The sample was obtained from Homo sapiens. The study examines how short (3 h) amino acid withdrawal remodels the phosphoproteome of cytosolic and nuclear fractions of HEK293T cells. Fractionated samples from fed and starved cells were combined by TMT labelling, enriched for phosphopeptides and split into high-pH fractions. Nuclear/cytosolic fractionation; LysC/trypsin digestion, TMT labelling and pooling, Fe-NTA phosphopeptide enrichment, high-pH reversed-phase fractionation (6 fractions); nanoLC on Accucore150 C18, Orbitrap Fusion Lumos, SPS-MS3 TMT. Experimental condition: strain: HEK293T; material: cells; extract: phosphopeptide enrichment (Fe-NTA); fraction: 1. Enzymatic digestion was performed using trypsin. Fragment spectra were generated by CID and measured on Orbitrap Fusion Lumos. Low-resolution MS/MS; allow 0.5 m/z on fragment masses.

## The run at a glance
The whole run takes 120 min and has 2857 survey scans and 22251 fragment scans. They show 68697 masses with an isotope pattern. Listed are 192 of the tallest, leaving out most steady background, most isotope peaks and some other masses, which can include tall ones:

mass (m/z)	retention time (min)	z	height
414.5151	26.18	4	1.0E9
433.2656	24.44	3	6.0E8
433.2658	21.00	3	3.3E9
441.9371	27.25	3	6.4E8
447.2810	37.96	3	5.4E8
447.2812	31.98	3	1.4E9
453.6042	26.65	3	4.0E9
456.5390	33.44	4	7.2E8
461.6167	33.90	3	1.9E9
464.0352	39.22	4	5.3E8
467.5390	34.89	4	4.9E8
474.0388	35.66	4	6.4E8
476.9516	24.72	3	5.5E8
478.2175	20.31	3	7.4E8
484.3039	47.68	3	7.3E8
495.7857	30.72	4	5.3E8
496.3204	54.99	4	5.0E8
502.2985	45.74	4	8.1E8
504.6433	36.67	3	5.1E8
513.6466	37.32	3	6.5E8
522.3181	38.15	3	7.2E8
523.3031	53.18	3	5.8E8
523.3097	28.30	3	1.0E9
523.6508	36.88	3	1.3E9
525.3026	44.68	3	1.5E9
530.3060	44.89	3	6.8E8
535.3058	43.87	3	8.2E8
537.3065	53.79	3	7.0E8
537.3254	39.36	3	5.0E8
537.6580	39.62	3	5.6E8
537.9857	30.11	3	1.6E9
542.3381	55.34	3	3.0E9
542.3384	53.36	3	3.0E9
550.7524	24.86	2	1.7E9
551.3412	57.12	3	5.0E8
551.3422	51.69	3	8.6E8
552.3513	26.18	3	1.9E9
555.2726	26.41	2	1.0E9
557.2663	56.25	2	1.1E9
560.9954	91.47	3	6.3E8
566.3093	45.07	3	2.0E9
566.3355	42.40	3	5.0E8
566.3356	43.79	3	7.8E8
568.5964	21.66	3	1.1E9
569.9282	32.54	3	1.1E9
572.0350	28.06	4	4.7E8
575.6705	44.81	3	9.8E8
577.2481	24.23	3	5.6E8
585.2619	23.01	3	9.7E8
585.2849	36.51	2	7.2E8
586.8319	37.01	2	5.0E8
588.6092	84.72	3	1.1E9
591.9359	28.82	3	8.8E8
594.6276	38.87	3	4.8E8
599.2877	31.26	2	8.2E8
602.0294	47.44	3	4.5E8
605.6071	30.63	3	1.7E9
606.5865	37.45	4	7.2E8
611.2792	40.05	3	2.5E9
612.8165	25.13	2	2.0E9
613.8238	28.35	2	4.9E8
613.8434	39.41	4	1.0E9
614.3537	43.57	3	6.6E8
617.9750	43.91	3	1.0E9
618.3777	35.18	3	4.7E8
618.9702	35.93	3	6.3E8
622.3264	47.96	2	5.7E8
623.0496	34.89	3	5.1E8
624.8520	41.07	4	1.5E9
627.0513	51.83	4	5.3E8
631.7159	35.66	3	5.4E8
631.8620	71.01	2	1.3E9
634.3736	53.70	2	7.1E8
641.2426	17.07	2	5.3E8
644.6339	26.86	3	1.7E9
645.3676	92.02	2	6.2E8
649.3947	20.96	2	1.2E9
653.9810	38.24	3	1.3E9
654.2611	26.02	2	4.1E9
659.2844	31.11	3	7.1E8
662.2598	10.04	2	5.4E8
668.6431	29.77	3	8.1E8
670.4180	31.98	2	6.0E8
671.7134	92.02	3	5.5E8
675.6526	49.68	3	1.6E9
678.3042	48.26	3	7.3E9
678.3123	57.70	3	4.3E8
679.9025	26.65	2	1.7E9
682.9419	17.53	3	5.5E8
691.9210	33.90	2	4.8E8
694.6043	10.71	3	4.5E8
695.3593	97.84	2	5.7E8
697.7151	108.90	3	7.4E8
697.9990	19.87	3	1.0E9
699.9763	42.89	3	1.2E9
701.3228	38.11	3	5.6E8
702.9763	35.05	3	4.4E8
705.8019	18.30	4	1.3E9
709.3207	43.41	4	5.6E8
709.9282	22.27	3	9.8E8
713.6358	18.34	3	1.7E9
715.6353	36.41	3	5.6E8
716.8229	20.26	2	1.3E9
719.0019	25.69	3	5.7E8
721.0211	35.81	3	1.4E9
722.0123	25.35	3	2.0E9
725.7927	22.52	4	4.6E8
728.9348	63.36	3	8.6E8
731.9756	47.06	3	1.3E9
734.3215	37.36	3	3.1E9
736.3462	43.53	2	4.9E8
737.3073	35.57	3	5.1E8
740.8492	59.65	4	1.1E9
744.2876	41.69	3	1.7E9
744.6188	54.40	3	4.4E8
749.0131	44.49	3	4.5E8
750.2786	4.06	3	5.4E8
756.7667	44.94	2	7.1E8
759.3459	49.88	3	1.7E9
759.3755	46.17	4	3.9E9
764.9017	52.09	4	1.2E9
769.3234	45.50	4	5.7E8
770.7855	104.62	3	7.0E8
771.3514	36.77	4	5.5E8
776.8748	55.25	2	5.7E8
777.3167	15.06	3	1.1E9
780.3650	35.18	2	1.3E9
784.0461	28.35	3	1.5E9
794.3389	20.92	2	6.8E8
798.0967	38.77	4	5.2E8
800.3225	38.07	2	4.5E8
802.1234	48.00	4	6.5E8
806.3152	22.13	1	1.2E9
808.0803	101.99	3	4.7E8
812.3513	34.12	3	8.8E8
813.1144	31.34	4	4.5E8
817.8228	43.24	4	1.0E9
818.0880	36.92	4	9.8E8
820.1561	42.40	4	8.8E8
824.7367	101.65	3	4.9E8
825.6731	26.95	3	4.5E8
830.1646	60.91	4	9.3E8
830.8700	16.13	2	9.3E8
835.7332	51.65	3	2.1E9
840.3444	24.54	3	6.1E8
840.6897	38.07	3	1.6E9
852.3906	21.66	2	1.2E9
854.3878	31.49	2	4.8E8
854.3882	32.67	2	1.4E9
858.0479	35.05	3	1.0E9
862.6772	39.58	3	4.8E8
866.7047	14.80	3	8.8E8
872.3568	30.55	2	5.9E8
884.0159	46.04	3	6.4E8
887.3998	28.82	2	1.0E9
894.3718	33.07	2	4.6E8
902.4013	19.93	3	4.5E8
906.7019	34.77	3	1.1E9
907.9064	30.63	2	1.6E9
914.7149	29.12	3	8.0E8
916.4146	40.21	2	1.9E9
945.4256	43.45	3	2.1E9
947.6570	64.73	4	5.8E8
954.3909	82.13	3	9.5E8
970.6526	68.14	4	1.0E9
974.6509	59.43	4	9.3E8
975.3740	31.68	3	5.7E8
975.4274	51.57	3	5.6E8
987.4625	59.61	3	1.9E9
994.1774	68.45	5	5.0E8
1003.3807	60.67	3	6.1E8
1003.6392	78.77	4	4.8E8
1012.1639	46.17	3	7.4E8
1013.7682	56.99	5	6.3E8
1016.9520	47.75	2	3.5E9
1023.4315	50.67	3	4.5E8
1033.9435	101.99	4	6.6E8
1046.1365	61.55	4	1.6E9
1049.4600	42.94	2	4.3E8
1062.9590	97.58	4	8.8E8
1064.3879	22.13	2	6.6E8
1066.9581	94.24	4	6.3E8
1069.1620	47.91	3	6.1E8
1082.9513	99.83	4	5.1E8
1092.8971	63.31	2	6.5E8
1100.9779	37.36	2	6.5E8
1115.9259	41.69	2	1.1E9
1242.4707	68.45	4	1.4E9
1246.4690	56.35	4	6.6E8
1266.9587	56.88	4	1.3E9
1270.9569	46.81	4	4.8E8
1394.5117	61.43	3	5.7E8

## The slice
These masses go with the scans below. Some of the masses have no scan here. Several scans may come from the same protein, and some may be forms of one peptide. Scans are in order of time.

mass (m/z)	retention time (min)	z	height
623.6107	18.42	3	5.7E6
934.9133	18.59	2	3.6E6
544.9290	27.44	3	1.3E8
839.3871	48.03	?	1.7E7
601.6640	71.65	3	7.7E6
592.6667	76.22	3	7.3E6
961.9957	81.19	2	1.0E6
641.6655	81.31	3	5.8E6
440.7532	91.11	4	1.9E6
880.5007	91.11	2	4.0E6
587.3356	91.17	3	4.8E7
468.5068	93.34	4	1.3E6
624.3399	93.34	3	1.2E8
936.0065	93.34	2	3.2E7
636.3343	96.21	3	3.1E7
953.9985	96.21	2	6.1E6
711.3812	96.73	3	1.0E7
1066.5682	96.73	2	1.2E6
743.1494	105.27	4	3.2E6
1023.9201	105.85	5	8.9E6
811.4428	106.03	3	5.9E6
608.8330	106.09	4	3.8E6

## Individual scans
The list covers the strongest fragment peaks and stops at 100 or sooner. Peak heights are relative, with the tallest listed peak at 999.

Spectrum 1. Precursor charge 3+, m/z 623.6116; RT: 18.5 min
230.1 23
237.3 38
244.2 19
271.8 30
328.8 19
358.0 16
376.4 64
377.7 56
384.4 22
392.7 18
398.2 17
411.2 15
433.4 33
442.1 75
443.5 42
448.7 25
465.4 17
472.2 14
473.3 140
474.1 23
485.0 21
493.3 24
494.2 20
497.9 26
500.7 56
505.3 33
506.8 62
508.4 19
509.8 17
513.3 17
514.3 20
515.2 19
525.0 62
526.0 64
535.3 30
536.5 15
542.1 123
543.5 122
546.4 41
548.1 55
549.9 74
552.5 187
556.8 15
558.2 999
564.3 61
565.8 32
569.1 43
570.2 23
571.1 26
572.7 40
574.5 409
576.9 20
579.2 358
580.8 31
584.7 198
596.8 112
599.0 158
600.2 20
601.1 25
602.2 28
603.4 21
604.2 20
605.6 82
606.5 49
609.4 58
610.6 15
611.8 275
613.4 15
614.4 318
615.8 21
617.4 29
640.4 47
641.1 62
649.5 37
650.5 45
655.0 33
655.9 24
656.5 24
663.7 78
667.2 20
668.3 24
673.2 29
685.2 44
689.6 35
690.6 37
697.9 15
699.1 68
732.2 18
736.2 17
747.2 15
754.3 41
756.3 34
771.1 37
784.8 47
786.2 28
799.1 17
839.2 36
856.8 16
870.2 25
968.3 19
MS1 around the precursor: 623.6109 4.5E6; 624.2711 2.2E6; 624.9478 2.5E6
Proposed peptide: [Acetyl]-SGNGNAAATAEENS[Phospho]PK[TMT6plex] [0.99]
Protein: Porphobilinogen deaminase (HMBS, P08397)
Explained peaks:
558.2  b12 2+
614.4  b7
473.3  y2
543.5  b6
376.4  y1
640.4  y3
656.5  y4-H3PO4
474.1  y2 isotope

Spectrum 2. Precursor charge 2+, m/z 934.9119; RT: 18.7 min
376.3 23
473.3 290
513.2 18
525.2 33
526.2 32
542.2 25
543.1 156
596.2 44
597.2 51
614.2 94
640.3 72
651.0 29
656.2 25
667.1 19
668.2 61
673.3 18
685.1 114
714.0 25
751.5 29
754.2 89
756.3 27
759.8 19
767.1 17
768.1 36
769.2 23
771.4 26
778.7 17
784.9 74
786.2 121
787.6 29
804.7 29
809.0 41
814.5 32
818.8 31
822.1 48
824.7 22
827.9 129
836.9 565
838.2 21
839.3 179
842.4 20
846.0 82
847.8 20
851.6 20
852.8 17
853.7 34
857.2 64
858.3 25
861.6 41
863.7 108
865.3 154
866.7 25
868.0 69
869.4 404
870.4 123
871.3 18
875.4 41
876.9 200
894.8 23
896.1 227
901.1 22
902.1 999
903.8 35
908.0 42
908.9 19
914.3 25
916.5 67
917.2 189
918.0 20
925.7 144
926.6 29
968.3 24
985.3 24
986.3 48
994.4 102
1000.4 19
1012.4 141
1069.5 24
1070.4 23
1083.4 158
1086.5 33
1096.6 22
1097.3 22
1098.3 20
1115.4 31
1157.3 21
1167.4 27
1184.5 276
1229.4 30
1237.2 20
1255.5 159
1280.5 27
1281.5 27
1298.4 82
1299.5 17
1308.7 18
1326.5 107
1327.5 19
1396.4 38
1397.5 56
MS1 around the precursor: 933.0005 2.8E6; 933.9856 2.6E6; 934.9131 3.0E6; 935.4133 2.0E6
The same neutral mass as scan 1, in a different charge state and at about the same time. Recurring here: scan 1's b6, b7, y1, y2 and y3.
Proposed peptide: [Acetyl]-SGNGNAAATAEENS[Phospho]PK[TMT6plex] [0.99]
Protein: Porphobilinogen deaminase (HMBS, P08397)
Explained peaks:
473.3  y2
1184.5  y8
839.3  b10-H2O
1255.5  y9
1083.4  y7
543.1  b6
865.3  y5-H2O
925.7  prec-H2O 2+
1012.4  y6
786.2  b9
685.1  b8
1326.5  y10
994.4  y6-H2O
614.2  b7
754.2  y4
1298.4  b14-H3PO4
640.3  y3
857.2  b10
668.2  b8-NH3
1397.5  y11
597.2  b7-NH3
986.3  b11
596.2  b7-H2O
1396.4  b14
1086.5  y8-H3PO4
525.2  b6-H2O
1115.4  b12
1229.4  b13
1167.4  y8-NH3
756.3  y12 2+
542.2  y3-H3PO4
656.2  y4-H3PO4
858.3  b10 isotope
914.3  y6-H3PO4
968.3  b11-H2O
376.3  y1
1097.3  b12-H2O
667.1  b8-H2O
1327.5  y10 isotope

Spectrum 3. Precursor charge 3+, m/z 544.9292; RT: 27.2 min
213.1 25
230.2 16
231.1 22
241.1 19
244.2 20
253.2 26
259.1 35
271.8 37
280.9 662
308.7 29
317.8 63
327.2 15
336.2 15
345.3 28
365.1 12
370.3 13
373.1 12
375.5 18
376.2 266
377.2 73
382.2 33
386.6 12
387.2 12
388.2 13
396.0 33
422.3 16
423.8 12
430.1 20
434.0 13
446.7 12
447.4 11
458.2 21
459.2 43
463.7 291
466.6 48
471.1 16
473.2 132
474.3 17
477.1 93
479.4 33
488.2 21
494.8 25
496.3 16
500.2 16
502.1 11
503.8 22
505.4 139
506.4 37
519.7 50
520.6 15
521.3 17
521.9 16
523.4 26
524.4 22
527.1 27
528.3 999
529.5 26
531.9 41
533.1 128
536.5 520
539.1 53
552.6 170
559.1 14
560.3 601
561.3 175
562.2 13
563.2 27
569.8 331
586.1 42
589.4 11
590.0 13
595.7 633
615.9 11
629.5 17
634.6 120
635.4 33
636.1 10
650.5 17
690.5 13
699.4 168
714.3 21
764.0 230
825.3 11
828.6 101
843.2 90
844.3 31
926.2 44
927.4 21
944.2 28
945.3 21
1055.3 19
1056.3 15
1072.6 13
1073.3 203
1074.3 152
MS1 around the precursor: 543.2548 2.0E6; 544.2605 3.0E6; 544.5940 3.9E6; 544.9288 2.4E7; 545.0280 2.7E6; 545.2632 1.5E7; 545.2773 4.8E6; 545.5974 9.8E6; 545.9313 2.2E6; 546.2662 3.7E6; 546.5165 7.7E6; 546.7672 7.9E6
Proposed peptide: [TMT6plex]-TSDT[Phospho]ETEPSK[TMT6plex] [0.50]; or [TMT6plex]-TS[Phospho]DTETEPSK[TMT6plex] [0.30]; or [TMT6plex]-T[Phospho]SDTETEPSK[TMT6plex] [0.10]
Protein: Proliferation marker protein Ki-67 (MKI67, P46013)
Explained peaks for the first candidate:
528.3  b7-H2O 2+
280.9  y3 2+
560.3  y3
463.7  b6-H2O 2+
376.2  y1
1073.3  b7
561.3  y3 isotope
1074.3  b7 isotope
505.4  a3
473.2  b6 2+
533.1  b3
843.2  b5
377.2  y1 isotope
844.3  b5 isotope
944.2  b6
488.2  b7-H3PO4 2+
945.3  b6 isotope
714.3  b4

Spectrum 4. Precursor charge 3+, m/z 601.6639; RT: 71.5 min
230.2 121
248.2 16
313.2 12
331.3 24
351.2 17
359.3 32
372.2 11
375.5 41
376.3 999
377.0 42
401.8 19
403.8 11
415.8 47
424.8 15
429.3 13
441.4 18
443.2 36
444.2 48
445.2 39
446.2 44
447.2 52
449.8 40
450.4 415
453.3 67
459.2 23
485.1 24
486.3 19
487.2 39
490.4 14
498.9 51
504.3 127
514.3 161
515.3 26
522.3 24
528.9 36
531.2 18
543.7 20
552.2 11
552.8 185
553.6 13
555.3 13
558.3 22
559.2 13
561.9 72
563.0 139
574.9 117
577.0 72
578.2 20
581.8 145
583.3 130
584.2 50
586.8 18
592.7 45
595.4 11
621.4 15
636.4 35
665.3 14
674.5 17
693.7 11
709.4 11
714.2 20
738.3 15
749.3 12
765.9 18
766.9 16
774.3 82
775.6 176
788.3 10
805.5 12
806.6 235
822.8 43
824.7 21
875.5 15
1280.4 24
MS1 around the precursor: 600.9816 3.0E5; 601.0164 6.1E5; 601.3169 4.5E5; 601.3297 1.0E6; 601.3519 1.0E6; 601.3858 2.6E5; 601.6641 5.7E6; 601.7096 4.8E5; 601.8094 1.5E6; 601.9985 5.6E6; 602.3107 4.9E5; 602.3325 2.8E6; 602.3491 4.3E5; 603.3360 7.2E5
Proposed peptide: [TMT6plex]-K[TMT6plex]NES[Phospho]PFWK[TMT6plex] [0.99]
Protein: Proliferation marker protein Ki-67 (MKI67, P46013)
Explained peaks:
376.3  y1
450.4  b4-H3PO4 2+
806.6  y4
498.9  b5-H3PO4 2+
415.8  b3 2+
487.2  y5 2+
359.3  y1-NH3

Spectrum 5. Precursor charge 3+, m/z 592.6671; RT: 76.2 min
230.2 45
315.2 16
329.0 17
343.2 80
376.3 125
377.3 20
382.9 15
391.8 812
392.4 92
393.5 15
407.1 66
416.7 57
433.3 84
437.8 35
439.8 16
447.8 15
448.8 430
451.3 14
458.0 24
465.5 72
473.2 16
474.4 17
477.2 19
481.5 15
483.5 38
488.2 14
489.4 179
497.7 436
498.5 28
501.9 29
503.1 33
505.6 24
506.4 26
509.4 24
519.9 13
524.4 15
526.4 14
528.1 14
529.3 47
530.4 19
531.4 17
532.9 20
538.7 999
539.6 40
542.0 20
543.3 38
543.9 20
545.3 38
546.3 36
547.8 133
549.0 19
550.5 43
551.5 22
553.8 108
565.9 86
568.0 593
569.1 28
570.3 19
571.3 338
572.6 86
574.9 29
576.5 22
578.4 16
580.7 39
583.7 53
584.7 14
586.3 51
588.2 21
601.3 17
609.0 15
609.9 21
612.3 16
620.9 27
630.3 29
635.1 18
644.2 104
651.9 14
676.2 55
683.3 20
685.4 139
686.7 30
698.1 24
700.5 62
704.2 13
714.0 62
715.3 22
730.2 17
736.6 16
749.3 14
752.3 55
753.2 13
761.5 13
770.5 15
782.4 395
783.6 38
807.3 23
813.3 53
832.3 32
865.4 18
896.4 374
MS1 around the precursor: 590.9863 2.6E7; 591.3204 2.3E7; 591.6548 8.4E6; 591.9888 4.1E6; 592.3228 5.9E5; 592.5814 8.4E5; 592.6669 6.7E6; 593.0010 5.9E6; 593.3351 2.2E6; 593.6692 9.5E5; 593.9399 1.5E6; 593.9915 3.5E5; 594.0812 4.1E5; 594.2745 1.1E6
Proposed peptide: [TMT6plex]-SLVM[Oxidation]HT[Phospho]PPVLK[TMT6plex] [0.99]
Protein: Proliferation marker protein Ki-67 (MKI67, P46013)
Explained peaks:
391.8  y5 2+
497.7  b6 2+
448.8  b6-H3PO4 2+
782.4  y5
896.4  b6-H3PO4
571.3  y3-NH3
489.4  y2
685.4  y4
376.3  y1
644.2  b9 2+
433.3  y6-H3PO4 2+
343.2  y4 2+
676.2  b4
813.3  b5
529.3  b3
588.2  y3
377.3  y1 isotope
530.4  b3 isotope

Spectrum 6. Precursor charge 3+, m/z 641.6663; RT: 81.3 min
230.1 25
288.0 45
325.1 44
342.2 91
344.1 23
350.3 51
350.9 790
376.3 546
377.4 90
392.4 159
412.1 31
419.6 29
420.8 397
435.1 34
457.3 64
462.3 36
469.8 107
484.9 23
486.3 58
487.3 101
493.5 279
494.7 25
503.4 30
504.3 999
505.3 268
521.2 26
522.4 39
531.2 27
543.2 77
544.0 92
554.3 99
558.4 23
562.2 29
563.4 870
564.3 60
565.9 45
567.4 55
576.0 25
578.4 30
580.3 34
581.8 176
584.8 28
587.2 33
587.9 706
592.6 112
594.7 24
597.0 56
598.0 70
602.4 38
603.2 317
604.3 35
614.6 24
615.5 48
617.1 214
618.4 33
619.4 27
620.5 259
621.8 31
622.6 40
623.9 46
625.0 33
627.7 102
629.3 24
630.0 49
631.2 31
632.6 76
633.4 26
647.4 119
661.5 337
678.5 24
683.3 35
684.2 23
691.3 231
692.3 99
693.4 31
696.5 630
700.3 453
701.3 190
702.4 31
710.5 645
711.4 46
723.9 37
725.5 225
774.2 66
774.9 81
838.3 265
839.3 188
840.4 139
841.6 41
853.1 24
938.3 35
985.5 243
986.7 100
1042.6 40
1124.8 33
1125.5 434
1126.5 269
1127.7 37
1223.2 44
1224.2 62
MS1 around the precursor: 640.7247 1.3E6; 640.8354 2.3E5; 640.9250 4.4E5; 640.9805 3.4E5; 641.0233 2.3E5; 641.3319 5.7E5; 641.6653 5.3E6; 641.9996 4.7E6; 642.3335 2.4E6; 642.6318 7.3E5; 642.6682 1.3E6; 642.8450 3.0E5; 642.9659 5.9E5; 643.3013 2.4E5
Proposed peptide: [TMT6plex]-NIYAFM[Oxidation]GT[Phospho]PVQK[TMT6plex] [0.99]
Protein: Proliferation marker protein Ki-67 (MKI67, P46013)
Explained peaks:
504.3  y2
563.4  b8-H3PO4 2+
350.9  y4 2+
710.5  b10 2+
376.3  y1
700.3  y4
1125.5  b8-H3PO4
420.8  y6-H3PO4 2+
493.5  b6 2+
1126.5  b8-H3PO4 isotope
505.3  y2 isotope
838.3  b5
620.5  b3
985.5  b6
691.3  b4
725.5  b11-H3PO4 2+ or y10-NH3 2+
617.1  y8 2+
701.3  y4 isotope
392.4  y5-H3PO4 2+
469.8  y6 2+
487.3  y2-NH3
986.7  b6 isotope
692.3  b4 isotope
377.4  y1 isotope
543.2  y7 2+
457.3  b2
1042.6  b7
938.3  y6
344.1  b1

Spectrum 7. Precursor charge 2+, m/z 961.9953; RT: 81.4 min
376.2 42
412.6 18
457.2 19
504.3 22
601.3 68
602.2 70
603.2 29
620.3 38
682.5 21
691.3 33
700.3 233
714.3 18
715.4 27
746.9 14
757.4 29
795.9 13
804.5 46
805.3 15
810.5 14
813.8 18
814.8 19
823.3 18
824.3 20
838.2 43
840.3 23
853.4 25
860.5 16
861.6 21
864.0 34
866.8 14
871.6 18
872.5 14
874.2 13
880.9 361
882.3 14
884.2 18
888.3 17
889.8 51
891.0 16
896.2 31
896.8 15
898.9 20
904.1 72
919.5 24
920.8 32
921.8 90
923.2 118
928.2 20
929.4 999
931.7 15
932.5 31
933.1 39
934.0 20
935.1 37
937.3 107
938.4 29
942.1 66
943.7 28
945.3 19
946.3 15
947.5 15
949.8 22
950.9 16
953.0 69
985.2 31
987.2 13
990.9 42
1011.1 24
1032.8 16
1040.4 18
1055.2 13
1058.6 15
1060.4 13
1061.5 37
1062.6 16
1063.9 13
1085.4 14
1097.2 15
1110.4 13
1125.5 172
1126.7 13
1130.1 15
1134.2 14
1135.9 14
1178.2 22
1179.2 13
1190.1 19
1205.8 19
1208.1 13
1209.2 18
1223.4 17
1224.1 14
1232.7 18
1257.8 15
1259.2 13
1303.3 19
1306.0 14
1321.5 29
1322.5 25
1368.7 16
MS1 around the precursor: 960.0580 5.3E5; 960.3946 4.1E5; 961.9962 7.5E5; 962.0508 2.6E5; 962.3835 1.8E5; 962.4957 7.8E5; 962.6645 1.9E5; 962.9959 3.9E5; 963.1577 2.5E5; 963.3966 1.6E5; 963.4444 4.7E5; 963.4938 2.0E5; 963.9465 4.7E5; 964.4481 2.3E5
The same neutral mass as scan 6, in a different charge state and at about the same time. Shared peaks include that scan's b3, b4, y1, y2 and y4.
Proposed peptide: [TMT6plex]-NIYAFM[Oxidation]GT[Phospho]PVQK[TMT6plex] [0.99]
Protein: Proliferation marker protein Ki-67 (MKI67, P46013)
Explained peaks:
700.3  y4
1125.5  b8-H3PO4
602.2  b3-H2O
953.0  prec-H2O 2+
376.2  y1
620.3  b3
691.3  b4
1321.5  b10-H3PO4
1322.5  b10-H3PO4 isotope
840.3  y6-H3PO4
504.3  y2
1368.7  y10-H3PO4

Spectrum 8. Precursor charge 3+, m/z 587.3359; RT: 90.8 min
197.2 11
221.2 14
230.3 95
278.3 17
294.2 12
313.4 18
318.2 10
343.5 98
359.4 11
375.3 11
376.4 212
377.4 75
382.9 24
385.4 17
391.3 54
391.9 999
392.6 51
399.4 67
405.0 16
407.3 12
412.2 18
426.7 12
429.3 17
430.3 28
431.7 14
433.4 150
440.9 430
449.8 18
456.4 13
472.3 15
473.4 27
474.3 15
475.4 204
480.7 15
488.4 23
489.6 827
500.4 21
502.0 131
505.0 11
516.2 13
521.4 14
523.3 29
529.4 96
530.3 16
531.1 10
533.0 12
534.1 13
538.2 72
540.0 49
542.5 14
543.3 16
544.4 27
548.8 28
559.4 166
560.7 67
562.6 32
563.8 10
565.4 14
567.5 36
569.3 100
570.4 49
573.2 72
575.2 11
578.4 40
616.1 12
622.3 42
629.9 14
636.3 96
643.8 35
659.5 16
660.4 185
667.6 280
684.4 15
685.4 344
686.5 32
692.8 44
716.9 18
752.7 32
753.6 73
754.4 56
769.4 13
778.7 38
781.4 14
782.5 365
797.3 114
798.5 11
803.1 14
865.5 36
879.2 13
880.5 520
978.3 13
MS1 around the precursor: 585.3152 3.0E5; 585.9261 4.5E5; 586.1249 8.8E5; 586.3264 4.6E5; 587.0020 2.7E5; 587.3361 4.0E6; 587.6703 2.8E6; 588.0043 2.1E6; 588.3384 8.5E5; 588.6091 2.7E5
Compared with scan 5, this peptide measures about 15.99 Da lighter. The peaks in common include that scan's b3, y1, y4, y4 2+, y5 and y5 2+. Moved by the same mass, divided by the ion's charge: scan 5's b4 to 660.4, b5 to 797.3, b9 2+ to 636.3.
Proposed peptide: [TMT6plex]-SLVMHT[Phospho]PPVLK[TMT6plex] [0.99]
Protein: Proliferation marker protein Ki-67 (MKI67, P46013)
Explained peaks:
391.9  y5 2+
880.5  b6-H3PO4
440.9  b6-H3PO4 2+
782.5  y5
685.4  y4
667.6  y4-H2O
376.4  y1
660.4  b4
433.4  y6-H3PO4 2+
502.0  y7-H3PO4 2+
797.3  b5
343.5  y4 2+
529.4  b3
636.3  b9 2+
377.4  y1 isotope
399.4  b5 2+
692.8  b10 2+
567.5  y8-H3PO4 2+
643.8  b10-H3PO4 2+
686.5  y4 isotope
430.3  b2
530.3  b3 isotope

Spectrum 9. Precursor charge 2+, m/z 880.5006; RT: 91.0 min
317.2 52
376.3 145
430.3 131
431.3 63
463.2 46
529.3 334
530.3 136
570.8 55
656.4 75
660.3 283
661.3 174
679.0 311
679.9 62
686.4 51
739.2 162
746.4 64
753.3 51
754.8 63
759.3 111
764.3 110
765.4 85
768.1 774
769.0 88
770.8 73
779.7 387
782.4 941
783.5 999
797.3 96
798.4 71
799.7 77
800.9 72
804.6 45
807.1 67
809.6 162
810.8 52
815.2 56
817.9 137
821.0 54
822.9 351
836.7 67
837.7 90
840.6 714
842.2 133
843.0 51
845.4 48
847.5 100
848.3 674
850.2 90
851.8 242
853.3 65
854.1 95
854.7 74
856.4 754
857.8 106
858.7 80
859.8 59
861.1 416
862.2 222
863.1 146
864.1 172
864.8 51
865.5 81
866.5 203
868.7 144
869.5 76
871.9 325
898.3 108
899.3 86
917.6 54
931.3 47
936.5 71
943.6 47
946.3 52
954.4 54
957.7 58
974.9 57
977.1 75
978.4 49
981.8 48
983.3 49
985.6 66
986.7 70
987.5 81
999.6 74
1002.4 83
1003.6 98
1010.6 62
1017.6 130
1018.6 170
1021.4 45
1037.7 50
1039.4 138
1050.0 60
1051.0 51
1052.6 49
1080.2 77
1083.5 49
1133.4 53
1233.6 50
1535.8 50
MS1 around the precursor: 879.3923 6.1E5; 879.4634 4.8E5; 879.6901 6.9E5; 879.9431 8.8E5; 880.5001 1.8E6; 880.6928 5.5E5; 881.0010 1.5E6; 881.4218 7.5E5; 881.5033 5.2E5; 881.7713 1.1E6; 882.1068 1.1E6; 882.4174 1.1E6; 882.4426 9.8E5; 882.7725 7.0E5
Same neutral mass as scan 8, at another charge and at about the same time. The peaks in common include scan 8's b2, b3, b4, b5, y1 and y5.
Proposed peptide: [TMT6plex]-SLVMHT[Phospho]PPVLK[TMT6plex] [0.99]
Protein: Proliferation marker protein Ki-67 (MKI67, P46013)
Explained peaks:
782.4  y5
529.3  b3
871.9  prec-H2O 2+
660.3  b4
376.3  y1
530.3  b3 isotope
430.3  b2
797.3  b5
1002.4  y7-H3PO4
865.5  y6-H3PO4
317.2  b1
1083.5  y7-NH3
978.4  b6

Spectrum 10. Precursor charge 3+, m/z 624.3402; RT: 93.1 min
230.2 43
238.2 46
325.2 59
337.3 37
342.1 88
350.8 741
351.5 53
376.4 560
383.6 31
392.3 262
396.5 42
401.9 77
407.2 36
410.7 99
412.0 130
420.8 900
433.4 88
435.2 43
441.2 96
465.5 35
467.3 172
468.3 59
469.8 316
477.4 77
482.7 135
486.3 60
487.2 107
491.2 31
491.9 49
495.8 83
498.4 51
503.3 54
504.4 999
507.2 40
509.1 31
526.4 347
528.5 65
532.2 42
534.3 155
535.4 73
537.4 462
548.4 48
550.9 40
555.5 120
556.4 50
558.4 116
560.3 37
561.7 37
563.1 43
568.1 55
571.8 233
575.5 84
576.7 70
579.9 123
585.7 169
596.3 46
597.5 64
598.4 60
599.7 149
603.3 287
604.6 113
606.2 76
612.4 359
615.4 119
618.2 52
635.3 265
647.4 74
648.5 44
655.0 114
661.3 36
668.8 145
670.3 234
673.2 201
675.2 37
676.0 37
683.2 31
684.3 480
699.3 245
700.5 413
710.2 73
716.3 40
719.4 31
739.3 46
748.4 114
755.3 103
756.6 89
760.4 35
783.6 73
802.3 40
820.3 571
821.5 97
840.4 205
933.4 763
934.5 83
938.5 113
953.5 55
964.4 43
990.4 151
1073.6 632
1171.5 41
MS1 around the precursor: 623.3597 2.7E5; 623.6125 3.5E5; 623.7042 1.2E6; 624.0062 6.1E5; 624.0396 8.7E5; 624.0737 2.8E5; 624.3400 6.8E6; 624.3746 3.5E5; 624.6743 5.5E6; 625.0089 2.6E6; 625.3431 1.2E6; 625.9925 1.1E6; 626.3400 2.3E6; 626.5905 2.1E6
Proposed peptide: [TMT6plex]-DINTFLGT[Phospho]PVQK[TMT6plex] [0.99]
Protein: Proliferation marker protein Ki-67 (MKI67, P46013)
Explained peaks:
504.4  y2
420.8  y6-H3PO4 2+
933.4  b6
350.8  y4 2+
820.3  b5
376.4  y1
684.3  b10 2+
537.4  b8-H3PO4 2+
700.5  y4
526.4  y7 2+
469.8  y6 2+
603.3  y3
392.3  y5-H3PO4 2+
699.3  b11-H3PO4 2+
840.4  y6-H3PO4
673.2  b4
467.3  b6 2+
585.7  b9-H3PO4 2+
990.4  b7
599.7  y8 2+
748.4  b11 2+
938.5  y6
495.8  b7 2+
934.5  b6 isotope
477.4  y7-H3PO4 2+
953.5  y7-H3PO4
1171.5  b8
550.9  y8-H3PO4 2+

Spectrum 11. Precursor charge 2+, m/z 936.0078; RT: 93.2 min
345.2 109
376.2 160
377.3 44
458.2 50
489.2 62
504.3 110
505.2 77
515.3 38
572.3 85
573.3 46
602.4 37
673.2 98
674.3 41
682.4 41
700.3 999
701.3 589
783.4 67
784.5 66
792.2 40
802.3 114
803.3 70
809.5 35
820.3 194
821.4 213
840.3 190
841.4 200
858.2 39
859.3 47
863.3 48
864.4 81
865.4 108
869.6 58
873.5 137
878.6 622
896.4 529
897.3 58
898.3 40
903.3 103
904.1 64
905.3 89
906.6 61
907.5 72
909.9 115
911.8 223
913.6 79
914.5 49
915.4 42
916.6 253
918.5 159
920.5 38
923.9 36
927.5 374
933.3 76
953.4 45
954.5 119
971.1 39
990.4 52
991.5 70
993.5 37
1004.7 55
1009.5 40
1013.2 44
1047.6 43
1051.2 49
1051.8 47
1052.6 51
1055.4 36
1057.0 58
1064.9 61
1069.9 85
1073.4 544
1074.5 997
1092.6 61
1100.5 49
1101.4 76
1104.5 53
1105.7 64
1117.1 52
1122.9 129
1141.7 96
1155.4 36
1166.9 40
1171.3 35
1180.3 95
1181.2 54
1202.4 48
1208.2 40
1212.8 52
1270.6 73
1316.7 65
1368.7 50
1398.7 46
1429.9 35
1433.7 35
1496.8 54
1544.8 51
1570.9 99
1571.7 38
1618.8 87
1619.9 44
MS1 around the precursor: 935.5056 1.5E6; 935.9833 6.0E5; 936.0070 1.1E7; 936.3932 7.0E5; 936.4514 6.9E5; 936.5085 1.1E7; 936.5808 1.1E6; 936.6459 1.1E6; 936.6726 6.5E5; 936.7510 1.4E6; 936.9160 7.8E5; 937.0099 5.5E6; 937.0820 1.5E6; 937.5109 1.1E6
Same neutral mass as scan 10, in a different charge state and at about the same time. The peaks in common include scan 10's b4, b5, y1, y2 and y4.
Proposed peptide: [TMT6plex]-DINTFLGT[Phospho]PVQK[TMT6plex] [0.99]
Protein: Proliferation marker protein Ki-67 (MKI67, P46013)
Explained peaks:
700.3  y4
701.3  y4 isotope
1073.4  b8-H3PO4
820.3  b5
376.2  y1
802.3  b5-H2O
504.3  y2
345.2  b1
673.2  b4
572.3  b3
864.4  y5-NH3
783.4  y5-H3PO4
458.2  b2
377.3  y1 isotope
674.3  b4 isotope
682.4  y4-H2O
920.5  y6-H2O

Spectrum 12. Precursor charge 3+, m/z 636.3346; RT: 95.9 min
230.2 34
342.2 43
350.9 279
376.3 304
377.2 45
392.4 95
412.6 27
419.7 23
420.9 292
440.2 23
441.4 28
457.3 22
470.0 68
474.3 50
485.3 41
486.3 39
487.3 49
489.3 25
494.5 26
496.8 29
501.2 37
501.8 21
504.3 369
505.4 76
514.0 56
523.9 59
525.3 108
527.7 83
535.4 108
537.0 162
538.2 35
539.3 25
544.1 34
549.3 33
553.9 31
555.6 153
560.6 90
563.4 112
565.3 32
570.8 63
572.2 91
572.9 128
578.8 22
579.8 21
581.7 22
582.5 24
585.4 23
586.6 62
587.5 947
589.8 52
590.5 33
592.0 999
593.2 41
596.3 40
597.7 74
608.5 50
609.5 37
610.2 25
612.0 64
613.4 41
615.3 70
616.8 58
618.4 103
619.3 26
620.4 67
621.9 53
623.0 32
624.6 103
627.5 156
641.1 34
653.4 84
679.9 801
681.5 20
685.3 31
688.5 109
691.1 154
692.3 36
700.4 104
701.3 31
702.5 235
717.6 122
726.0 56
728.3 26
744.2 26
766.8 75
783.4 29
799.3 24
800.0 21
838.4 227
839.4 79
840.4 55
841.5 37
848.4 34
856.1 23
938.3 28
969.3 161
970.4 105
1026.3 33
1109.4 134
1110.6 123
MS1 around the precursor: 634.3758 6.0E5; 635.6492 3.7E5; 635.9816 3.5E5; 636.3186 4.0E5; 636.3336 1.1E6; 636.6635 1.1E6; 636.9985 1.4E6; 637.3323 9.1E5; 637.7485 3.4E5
Against scan 7, the neutral mass is about 15.99 Da lighter. The peaks in common include scan 7's b3, b4, y1, y2 and y4.
Proposed peptide: [TMT6plex]-NIYAFMGT[Phospho]PVQK[TMT6plex] [0.99]
Protein: Proliferation marker protein Ki-67 (MKI67, P46013)
Explained peaks:
504.3  y2
376.3  y1
420.9  y6-H3PO4 2+
350.9  y4 2+
702.5  b10 2+
838.4  b5
969.3  b6
691.1  b4
555.6  b8-H3PO4 2+
1109.4  b8-H3PO4
717.6  b11-H3PO4 2+ or y10-NH3 2+
535.4  y7 2+
970.4  b6 isotope
700.4  y4
392.4  y5-H3PO4 2+
839.4  b5 isotope
505.4  y2 isotope
620.4  b3
377.2  y1 isotope
1026.3  b7
701.3  y4 isotope
783.4  y5-H3PO4
938.3  y6
457.3  b2

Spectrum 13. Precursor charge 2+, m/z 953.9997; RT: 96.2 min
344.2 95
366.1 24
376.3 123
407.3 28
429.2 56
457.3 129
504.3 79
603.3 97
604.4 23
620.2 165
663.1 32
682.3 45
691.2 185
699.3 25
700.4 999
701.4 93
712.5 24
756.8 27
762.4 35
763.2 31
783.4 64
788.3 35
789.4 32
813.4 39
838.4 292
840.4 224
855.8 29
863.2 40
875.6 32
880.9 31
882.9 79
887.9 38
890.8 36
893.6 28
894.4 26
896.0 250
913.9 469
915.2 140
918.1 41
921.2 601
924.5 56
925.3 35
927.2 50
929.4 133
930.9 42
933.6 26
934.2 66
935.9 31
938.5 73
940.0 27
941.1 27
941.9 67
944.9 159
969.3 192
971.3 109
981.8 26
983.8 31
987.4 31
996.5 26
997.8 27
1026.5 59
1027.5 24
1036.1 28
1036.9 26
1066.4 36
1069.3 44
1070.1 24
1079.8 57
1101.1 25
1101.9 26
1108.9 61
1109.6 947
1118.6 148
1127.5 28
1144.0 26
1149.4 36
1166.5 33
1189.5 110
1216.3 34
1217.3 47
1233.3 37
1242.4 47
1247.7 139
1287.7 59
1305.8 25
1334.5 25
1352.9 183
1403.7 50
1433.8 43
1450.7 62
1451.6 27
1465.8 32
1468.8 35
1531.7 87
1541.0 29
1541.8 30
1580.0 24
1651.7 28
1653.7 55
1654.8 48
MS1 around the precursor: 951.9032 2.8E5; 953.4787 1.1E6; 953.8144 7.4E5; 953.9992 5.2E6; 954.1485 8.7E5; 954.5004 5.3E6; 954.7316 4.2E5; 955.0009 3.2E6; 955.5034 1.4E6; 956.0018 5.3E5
Same neutral mass as scan 12, at another charge and at about the same time. The peaks in common include scan 12's b4, b5, b6, b7, y1, y2, y4 and y6.
Proposed peptide: [TMT6plex]-NIYAFMGT[Phospho]PVQK[TMT6plex] [0.99]
Protein: Proliferation marker protein Ki-67 (MKI67, P46013)
Explained peaks:
700.4  y4
1109.6  b8-H3PO4
838.4  b5
840.4  y6-H3PO4
969.3  b6
691.2  b4
620.2  b3
944.9  prec-H2O 2+
1118.6  y8-H3PO4
457.3  b2
376.3  y1
1189.5  b8-H2O
603.3  y3 or b3-NH3
344.2  b1
701.4  y4 isotope
1531.7  b11
504.3  y2
938.5  y6
783.4  y5-H3PO4
1450.7  y10
1026.5  b7
429.2  a2
1403.7  b10
1433.8  b11-H3PO4
1465.8  y11-H3PO4
1451.6  y10 isotope
1027.5  b7 isotope

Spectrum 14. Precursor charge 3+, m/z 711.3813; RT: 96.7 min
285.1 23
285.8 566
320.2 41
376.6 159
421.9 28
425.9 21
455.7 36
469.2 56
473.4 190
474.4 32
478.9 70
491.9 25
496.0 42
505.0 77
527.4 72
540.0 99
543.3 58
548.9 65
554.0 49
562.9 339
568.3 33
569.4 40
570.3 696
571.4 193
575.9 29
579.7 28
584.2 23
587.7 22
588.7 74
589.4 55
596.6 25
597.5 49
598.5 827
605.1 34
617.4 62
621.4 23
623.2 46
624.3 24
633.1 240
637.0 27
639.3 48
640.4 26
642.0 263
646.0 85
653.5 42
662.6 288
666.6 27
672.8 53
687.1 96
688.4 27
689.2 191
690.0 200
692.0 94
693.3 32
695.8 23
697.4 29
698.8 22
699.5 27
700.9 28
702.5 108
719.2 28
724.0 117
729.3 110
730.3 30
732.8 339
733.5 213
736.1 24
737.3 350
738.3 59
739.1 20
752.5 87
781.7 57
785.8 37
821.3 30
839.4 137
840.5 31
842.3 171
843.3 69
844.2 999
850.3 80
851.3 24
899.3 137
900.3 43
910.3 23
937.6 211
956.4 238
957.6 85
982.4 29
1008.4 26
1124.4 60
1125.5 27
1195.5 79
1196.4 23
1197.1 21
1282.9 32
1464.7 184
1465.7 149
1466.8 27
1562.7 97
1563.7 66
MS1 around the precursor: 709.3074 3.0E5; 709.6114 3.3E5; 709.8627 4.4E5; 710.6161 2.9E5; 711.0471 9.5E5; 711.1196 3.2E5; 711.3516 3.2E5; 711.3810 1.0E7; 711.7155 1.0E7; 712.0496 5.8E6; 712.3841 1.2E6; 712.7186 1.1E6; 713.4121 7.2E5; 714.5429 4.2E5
Proposed peptide: [TMT6plex]-GGAGAWLGGPAASLS[Phospho]PPK[TMT6plex] [0.99]
Protein: snRNA-activating protein complex subunit 4 (SNAPC4, Q5SXM2)
Explained peaks:
598.5  b12 2+
570.3  y3
285.8  y3 2+
737.3  y4
562.9  b11 2+
732.8  b15-H3PO4 2+
642.0  b13 2+
956.4  b9
937.6  y6
571.4  y3 isotope
689.2  b14-H2O 2+
473.4  y2
1464.7  b15-H3PO4
842.3  b7
376.6  y5-H3PO4 2+
1465.7  b15-H3PO4 isotope
839.4  y6-H3PO4
899.3  b8
729.3  b6
702.5  y12 2+
1562.7  b15
752.5  y5-H3PO4
646.0  y11 2+
1195.5  b12
588.7  y9 2+
527.4  b10 2+
843.3  b7 isotope
1563.7  b15 isotope
617.4  y10 2+
1124.4  b11
738.3  y4 isotope
543.3  b5
639.3  y4-H3PO4
900.3  b8 isotope
653.5  y12-H3PO4 2+
320.2  y4-H3PO4 2+
455.7  y7-H3PO4 2+
568.3  y10-H3PO4 2+
474.4  y2 isotope
840.5  y6-H3PO4 isotope
730.3  b6 isotope
1125.5  b11 isotope
640.4  y4-H3PO4 isotope
1008.4  y7
910.3  y7-H3PO4
1196.4  b12 isotope

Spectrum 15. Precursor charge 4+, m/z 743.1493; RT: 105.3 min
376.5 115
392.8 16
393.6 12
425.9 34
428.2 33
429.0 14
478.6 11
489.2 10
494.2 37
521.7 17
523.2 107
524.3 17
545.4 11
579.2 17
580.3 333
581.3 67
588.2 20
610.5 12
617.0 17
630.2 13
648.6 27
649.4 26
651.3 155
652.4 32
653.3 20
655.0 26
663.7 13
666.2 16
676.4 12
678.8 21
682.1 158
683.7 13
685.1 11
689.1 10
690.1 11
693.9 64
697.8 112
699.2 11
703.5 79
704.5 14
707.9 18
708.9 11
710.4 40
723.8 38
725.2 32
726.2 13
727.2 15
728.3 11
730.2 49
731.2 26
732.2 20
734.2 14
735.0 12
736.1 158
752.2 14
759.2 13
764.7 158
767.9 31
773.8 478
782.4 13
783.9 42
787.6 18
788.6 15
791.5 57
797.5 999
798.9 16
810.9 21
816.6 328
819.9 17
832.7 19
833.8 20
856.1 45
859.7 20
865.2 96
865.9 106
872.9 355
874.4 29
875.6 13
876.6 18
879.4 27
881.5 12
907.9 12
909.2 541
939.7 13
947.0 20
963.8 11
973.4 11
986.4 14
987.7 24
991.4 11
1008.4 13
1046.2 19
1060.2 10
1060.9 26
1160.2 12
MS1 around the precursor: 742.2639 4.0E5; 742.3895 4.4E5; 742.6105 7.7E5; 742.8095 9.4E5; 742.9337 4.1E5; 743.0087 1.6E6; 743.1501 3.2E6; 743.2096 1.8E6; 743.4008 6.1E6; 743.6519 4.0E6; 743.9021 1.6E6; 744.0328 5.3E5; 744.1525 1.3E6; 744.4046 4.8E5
Proposed peptide: [TMT6plex]-WPRT[Phospho]PK[TMT6plex]EEAQSLEDLAGFK[TMT6plex] [0.65]; or [TMT6plex]-WPRTPK[TMT6plex]EEAQS[Phospho]LEDLAGFK[TMT6plex] [0.35]
Protein: Proliferation marker protein Ki-67 (MKI67, P46013)
Explained peaks for the first candidate:
797.5  b16 3+
773.8  b15 3+
872.9  b10-H2O 2+ or b10-NH3 2+
580.3  y3
816.6  b17 3+
764.7  y5 or b16-H3PO4 3+
736.1  b14 3+
651.3  y4
376.5  y1 or b4-H3PO4 2+
697.8  b13 3+
523.2  y2
581.3  y3 isotope
879.4  y6
1060.9  y15 2+
524.3  y2 isotope

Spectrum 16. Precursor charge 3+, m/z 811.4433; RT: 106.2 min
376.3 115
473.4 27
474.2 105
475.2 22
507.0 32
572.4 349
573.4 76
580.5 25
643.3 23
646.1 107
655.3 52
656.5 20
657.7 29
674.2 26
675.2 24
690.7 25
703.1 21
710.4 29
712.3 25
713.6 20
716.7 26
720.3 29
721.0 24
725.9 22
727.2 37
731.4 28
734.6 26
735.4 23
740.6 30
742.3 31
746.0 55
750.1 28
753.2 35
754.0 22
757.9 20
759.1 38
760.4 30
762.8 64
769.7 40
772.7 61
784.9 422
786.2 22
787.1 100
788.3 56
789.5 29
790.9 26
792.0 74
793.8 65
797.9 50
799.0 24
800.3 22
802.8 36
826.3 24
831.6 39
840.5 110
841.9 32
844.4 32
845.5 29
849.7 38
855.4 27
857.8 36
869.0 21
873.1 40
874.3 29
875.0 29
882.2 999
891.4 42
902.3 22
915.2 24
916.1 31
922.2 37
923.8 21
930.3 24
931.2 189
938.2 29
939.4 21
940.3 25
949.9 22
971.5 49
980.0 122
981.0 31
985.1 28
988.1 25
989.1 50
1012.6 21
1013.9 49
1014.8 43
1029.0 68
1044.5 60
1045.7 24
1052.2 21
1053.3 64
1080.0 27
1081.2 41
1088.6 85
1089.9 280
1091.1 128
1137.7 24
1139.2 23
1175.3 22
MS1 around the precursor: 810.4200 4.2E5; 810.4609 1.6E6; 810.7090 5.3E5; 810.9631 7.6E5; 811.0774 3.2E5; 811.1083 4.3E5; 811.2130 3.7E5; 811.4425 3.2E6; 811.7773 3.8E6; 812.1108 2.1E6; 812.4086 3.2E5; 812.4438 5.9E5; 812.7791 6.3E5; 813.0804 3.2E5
Proposed peptide: [TMT6plex]-EDLSGIAEMFK[TMT6plex]T[Phospho]PVK[TMT6plex] [0.99]
Protein: Proliferation marker protein Ki-67 (MKI67, P46013)
Explained peaks:
882.2  b12-H3PO4 2+
572.4  y3
931.2  b12 2+ or y13-H3PO4 2+
980.0  y13 2+ or b14-H3PO4 2+
376.3  y1
840.5  b11 2+
646.1  y7-H3PO4 2+
474.2  b2
573.4  y3 isotope
1044.5  b8
655.3  y4-H3PO4
844.4  b6
731.4  b5
1012.6  y5-H3PO4
656.5  y4-H3PO4 isotope

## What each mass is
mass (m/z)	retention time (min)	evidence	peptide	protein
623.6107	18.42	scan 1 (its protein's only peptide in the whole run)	[Acetyl]-SGNGNAAATAEENS[Phospho]PK[TMT6plex]	HMBS (rests on one peptide)
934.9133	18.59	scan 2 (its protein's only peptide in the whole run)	[Acetyl]-SGNGNAAATAEENS[Phospho]PK[TMT6plex]	HMBS (rests on one peptide)
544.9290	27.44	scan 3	[TMT6plex]-TSDT[Phospho]ETEPSK[TMT6plex] (site uncertain)	MKI67
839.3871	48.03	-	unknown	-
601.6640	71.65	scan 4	[TMT6plex]-K[TMT6plex]NES[Phospho]PFWK[TMT6plex]	MKI67
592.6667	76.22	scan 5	[TMT6plex]-SLVM[Oxidation]HT[Phospho]PPVLK[TMT6plex]	MKI67
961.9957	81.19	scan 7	[TMT6plex]-NIYAFM[Oxidation]GT[Phospho]PVQK[TMT6plex]	MKI67
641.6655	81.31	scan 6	[TMT6plex]-NIYAFM[Oxidation]GT[Phospho]PVQK[TMT6plex]	MKI67
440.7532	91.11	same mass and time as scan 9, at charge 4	[TMT6plex]-SLVMHT[Phospho]PPVLK[TMT6plex]	MKI67
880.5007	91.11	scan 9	[TMT6plex]-SLVMHT[Phospho]PPVLK[TMT6plex]	MKI67
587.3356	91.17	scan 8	[TMT6plex]-SLVMHT[Phospho]PPVLK[TMT6plex]	MKI67
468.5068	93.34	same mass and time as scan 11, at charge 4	[TMT6plex]-DINTFLGT[Phospho]PVQK[TMT6plex]	MKI67
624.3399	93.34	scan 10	[TMT6plex]-DINTFLGT[Phospho]PVQK[TMT6plex]	MKI67
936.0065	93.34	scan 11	[TMT6plex]-DINTFLGT[Phospho]PVQK[TMT6plex]	MKI67
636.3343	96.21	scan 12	[TMT6plex]-NIYAFMGT[Phospho]PVQK[TMT6plex]	MKI67
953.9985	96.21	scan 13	[TMT6plex]-NIYAFMGT[Phospho]PVQK[TMT6plex]	MKI67
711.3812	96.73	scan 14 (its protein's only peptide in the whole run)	[TMT6plex]-GGAGAWLGGPAASLS[Phospho]PPK[TMT6plex]	SNAPC4 (rests on one peptide)
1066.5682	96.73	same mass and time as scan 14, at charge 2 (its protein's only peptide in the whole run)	[TMT6plex]-GGAGAWLGGPAASLS[Phospho]PPK[TMT6plex]	SNAPC4 (rests on one peptide)
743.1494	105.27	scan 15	[TMT6plex]-WPRT[Phospho]PK[TMT6plex]EEAQSLEDLAGFK[TMT6plex] (site uncertain)	MKI67
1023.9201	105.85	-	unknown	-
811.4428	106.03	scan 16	[TMT6plex]-EDLSGIAEMFK[TMT6plex]T[Phospho]PVK[TMT6plex]	MKI67
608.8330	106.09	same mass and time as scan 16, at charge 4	[TMT6plex]-EDLSGIAEMFK[TMT6plex]T[Phospho]PVK[TMT6plex]	MKI67

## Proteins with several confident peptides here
- Scans 3, 4, 5, 6, 7, 8, 9, 10, 11, 12, 13, 15 and 16: 7 peptides of Proliferation marker protein Ki-67 (MKI67, P46013). These scans cover residues 232-239, 538-548, 750-764, 858-867, 1088-1106, 1550-1561 and 1794-1805 of its 3256 residues.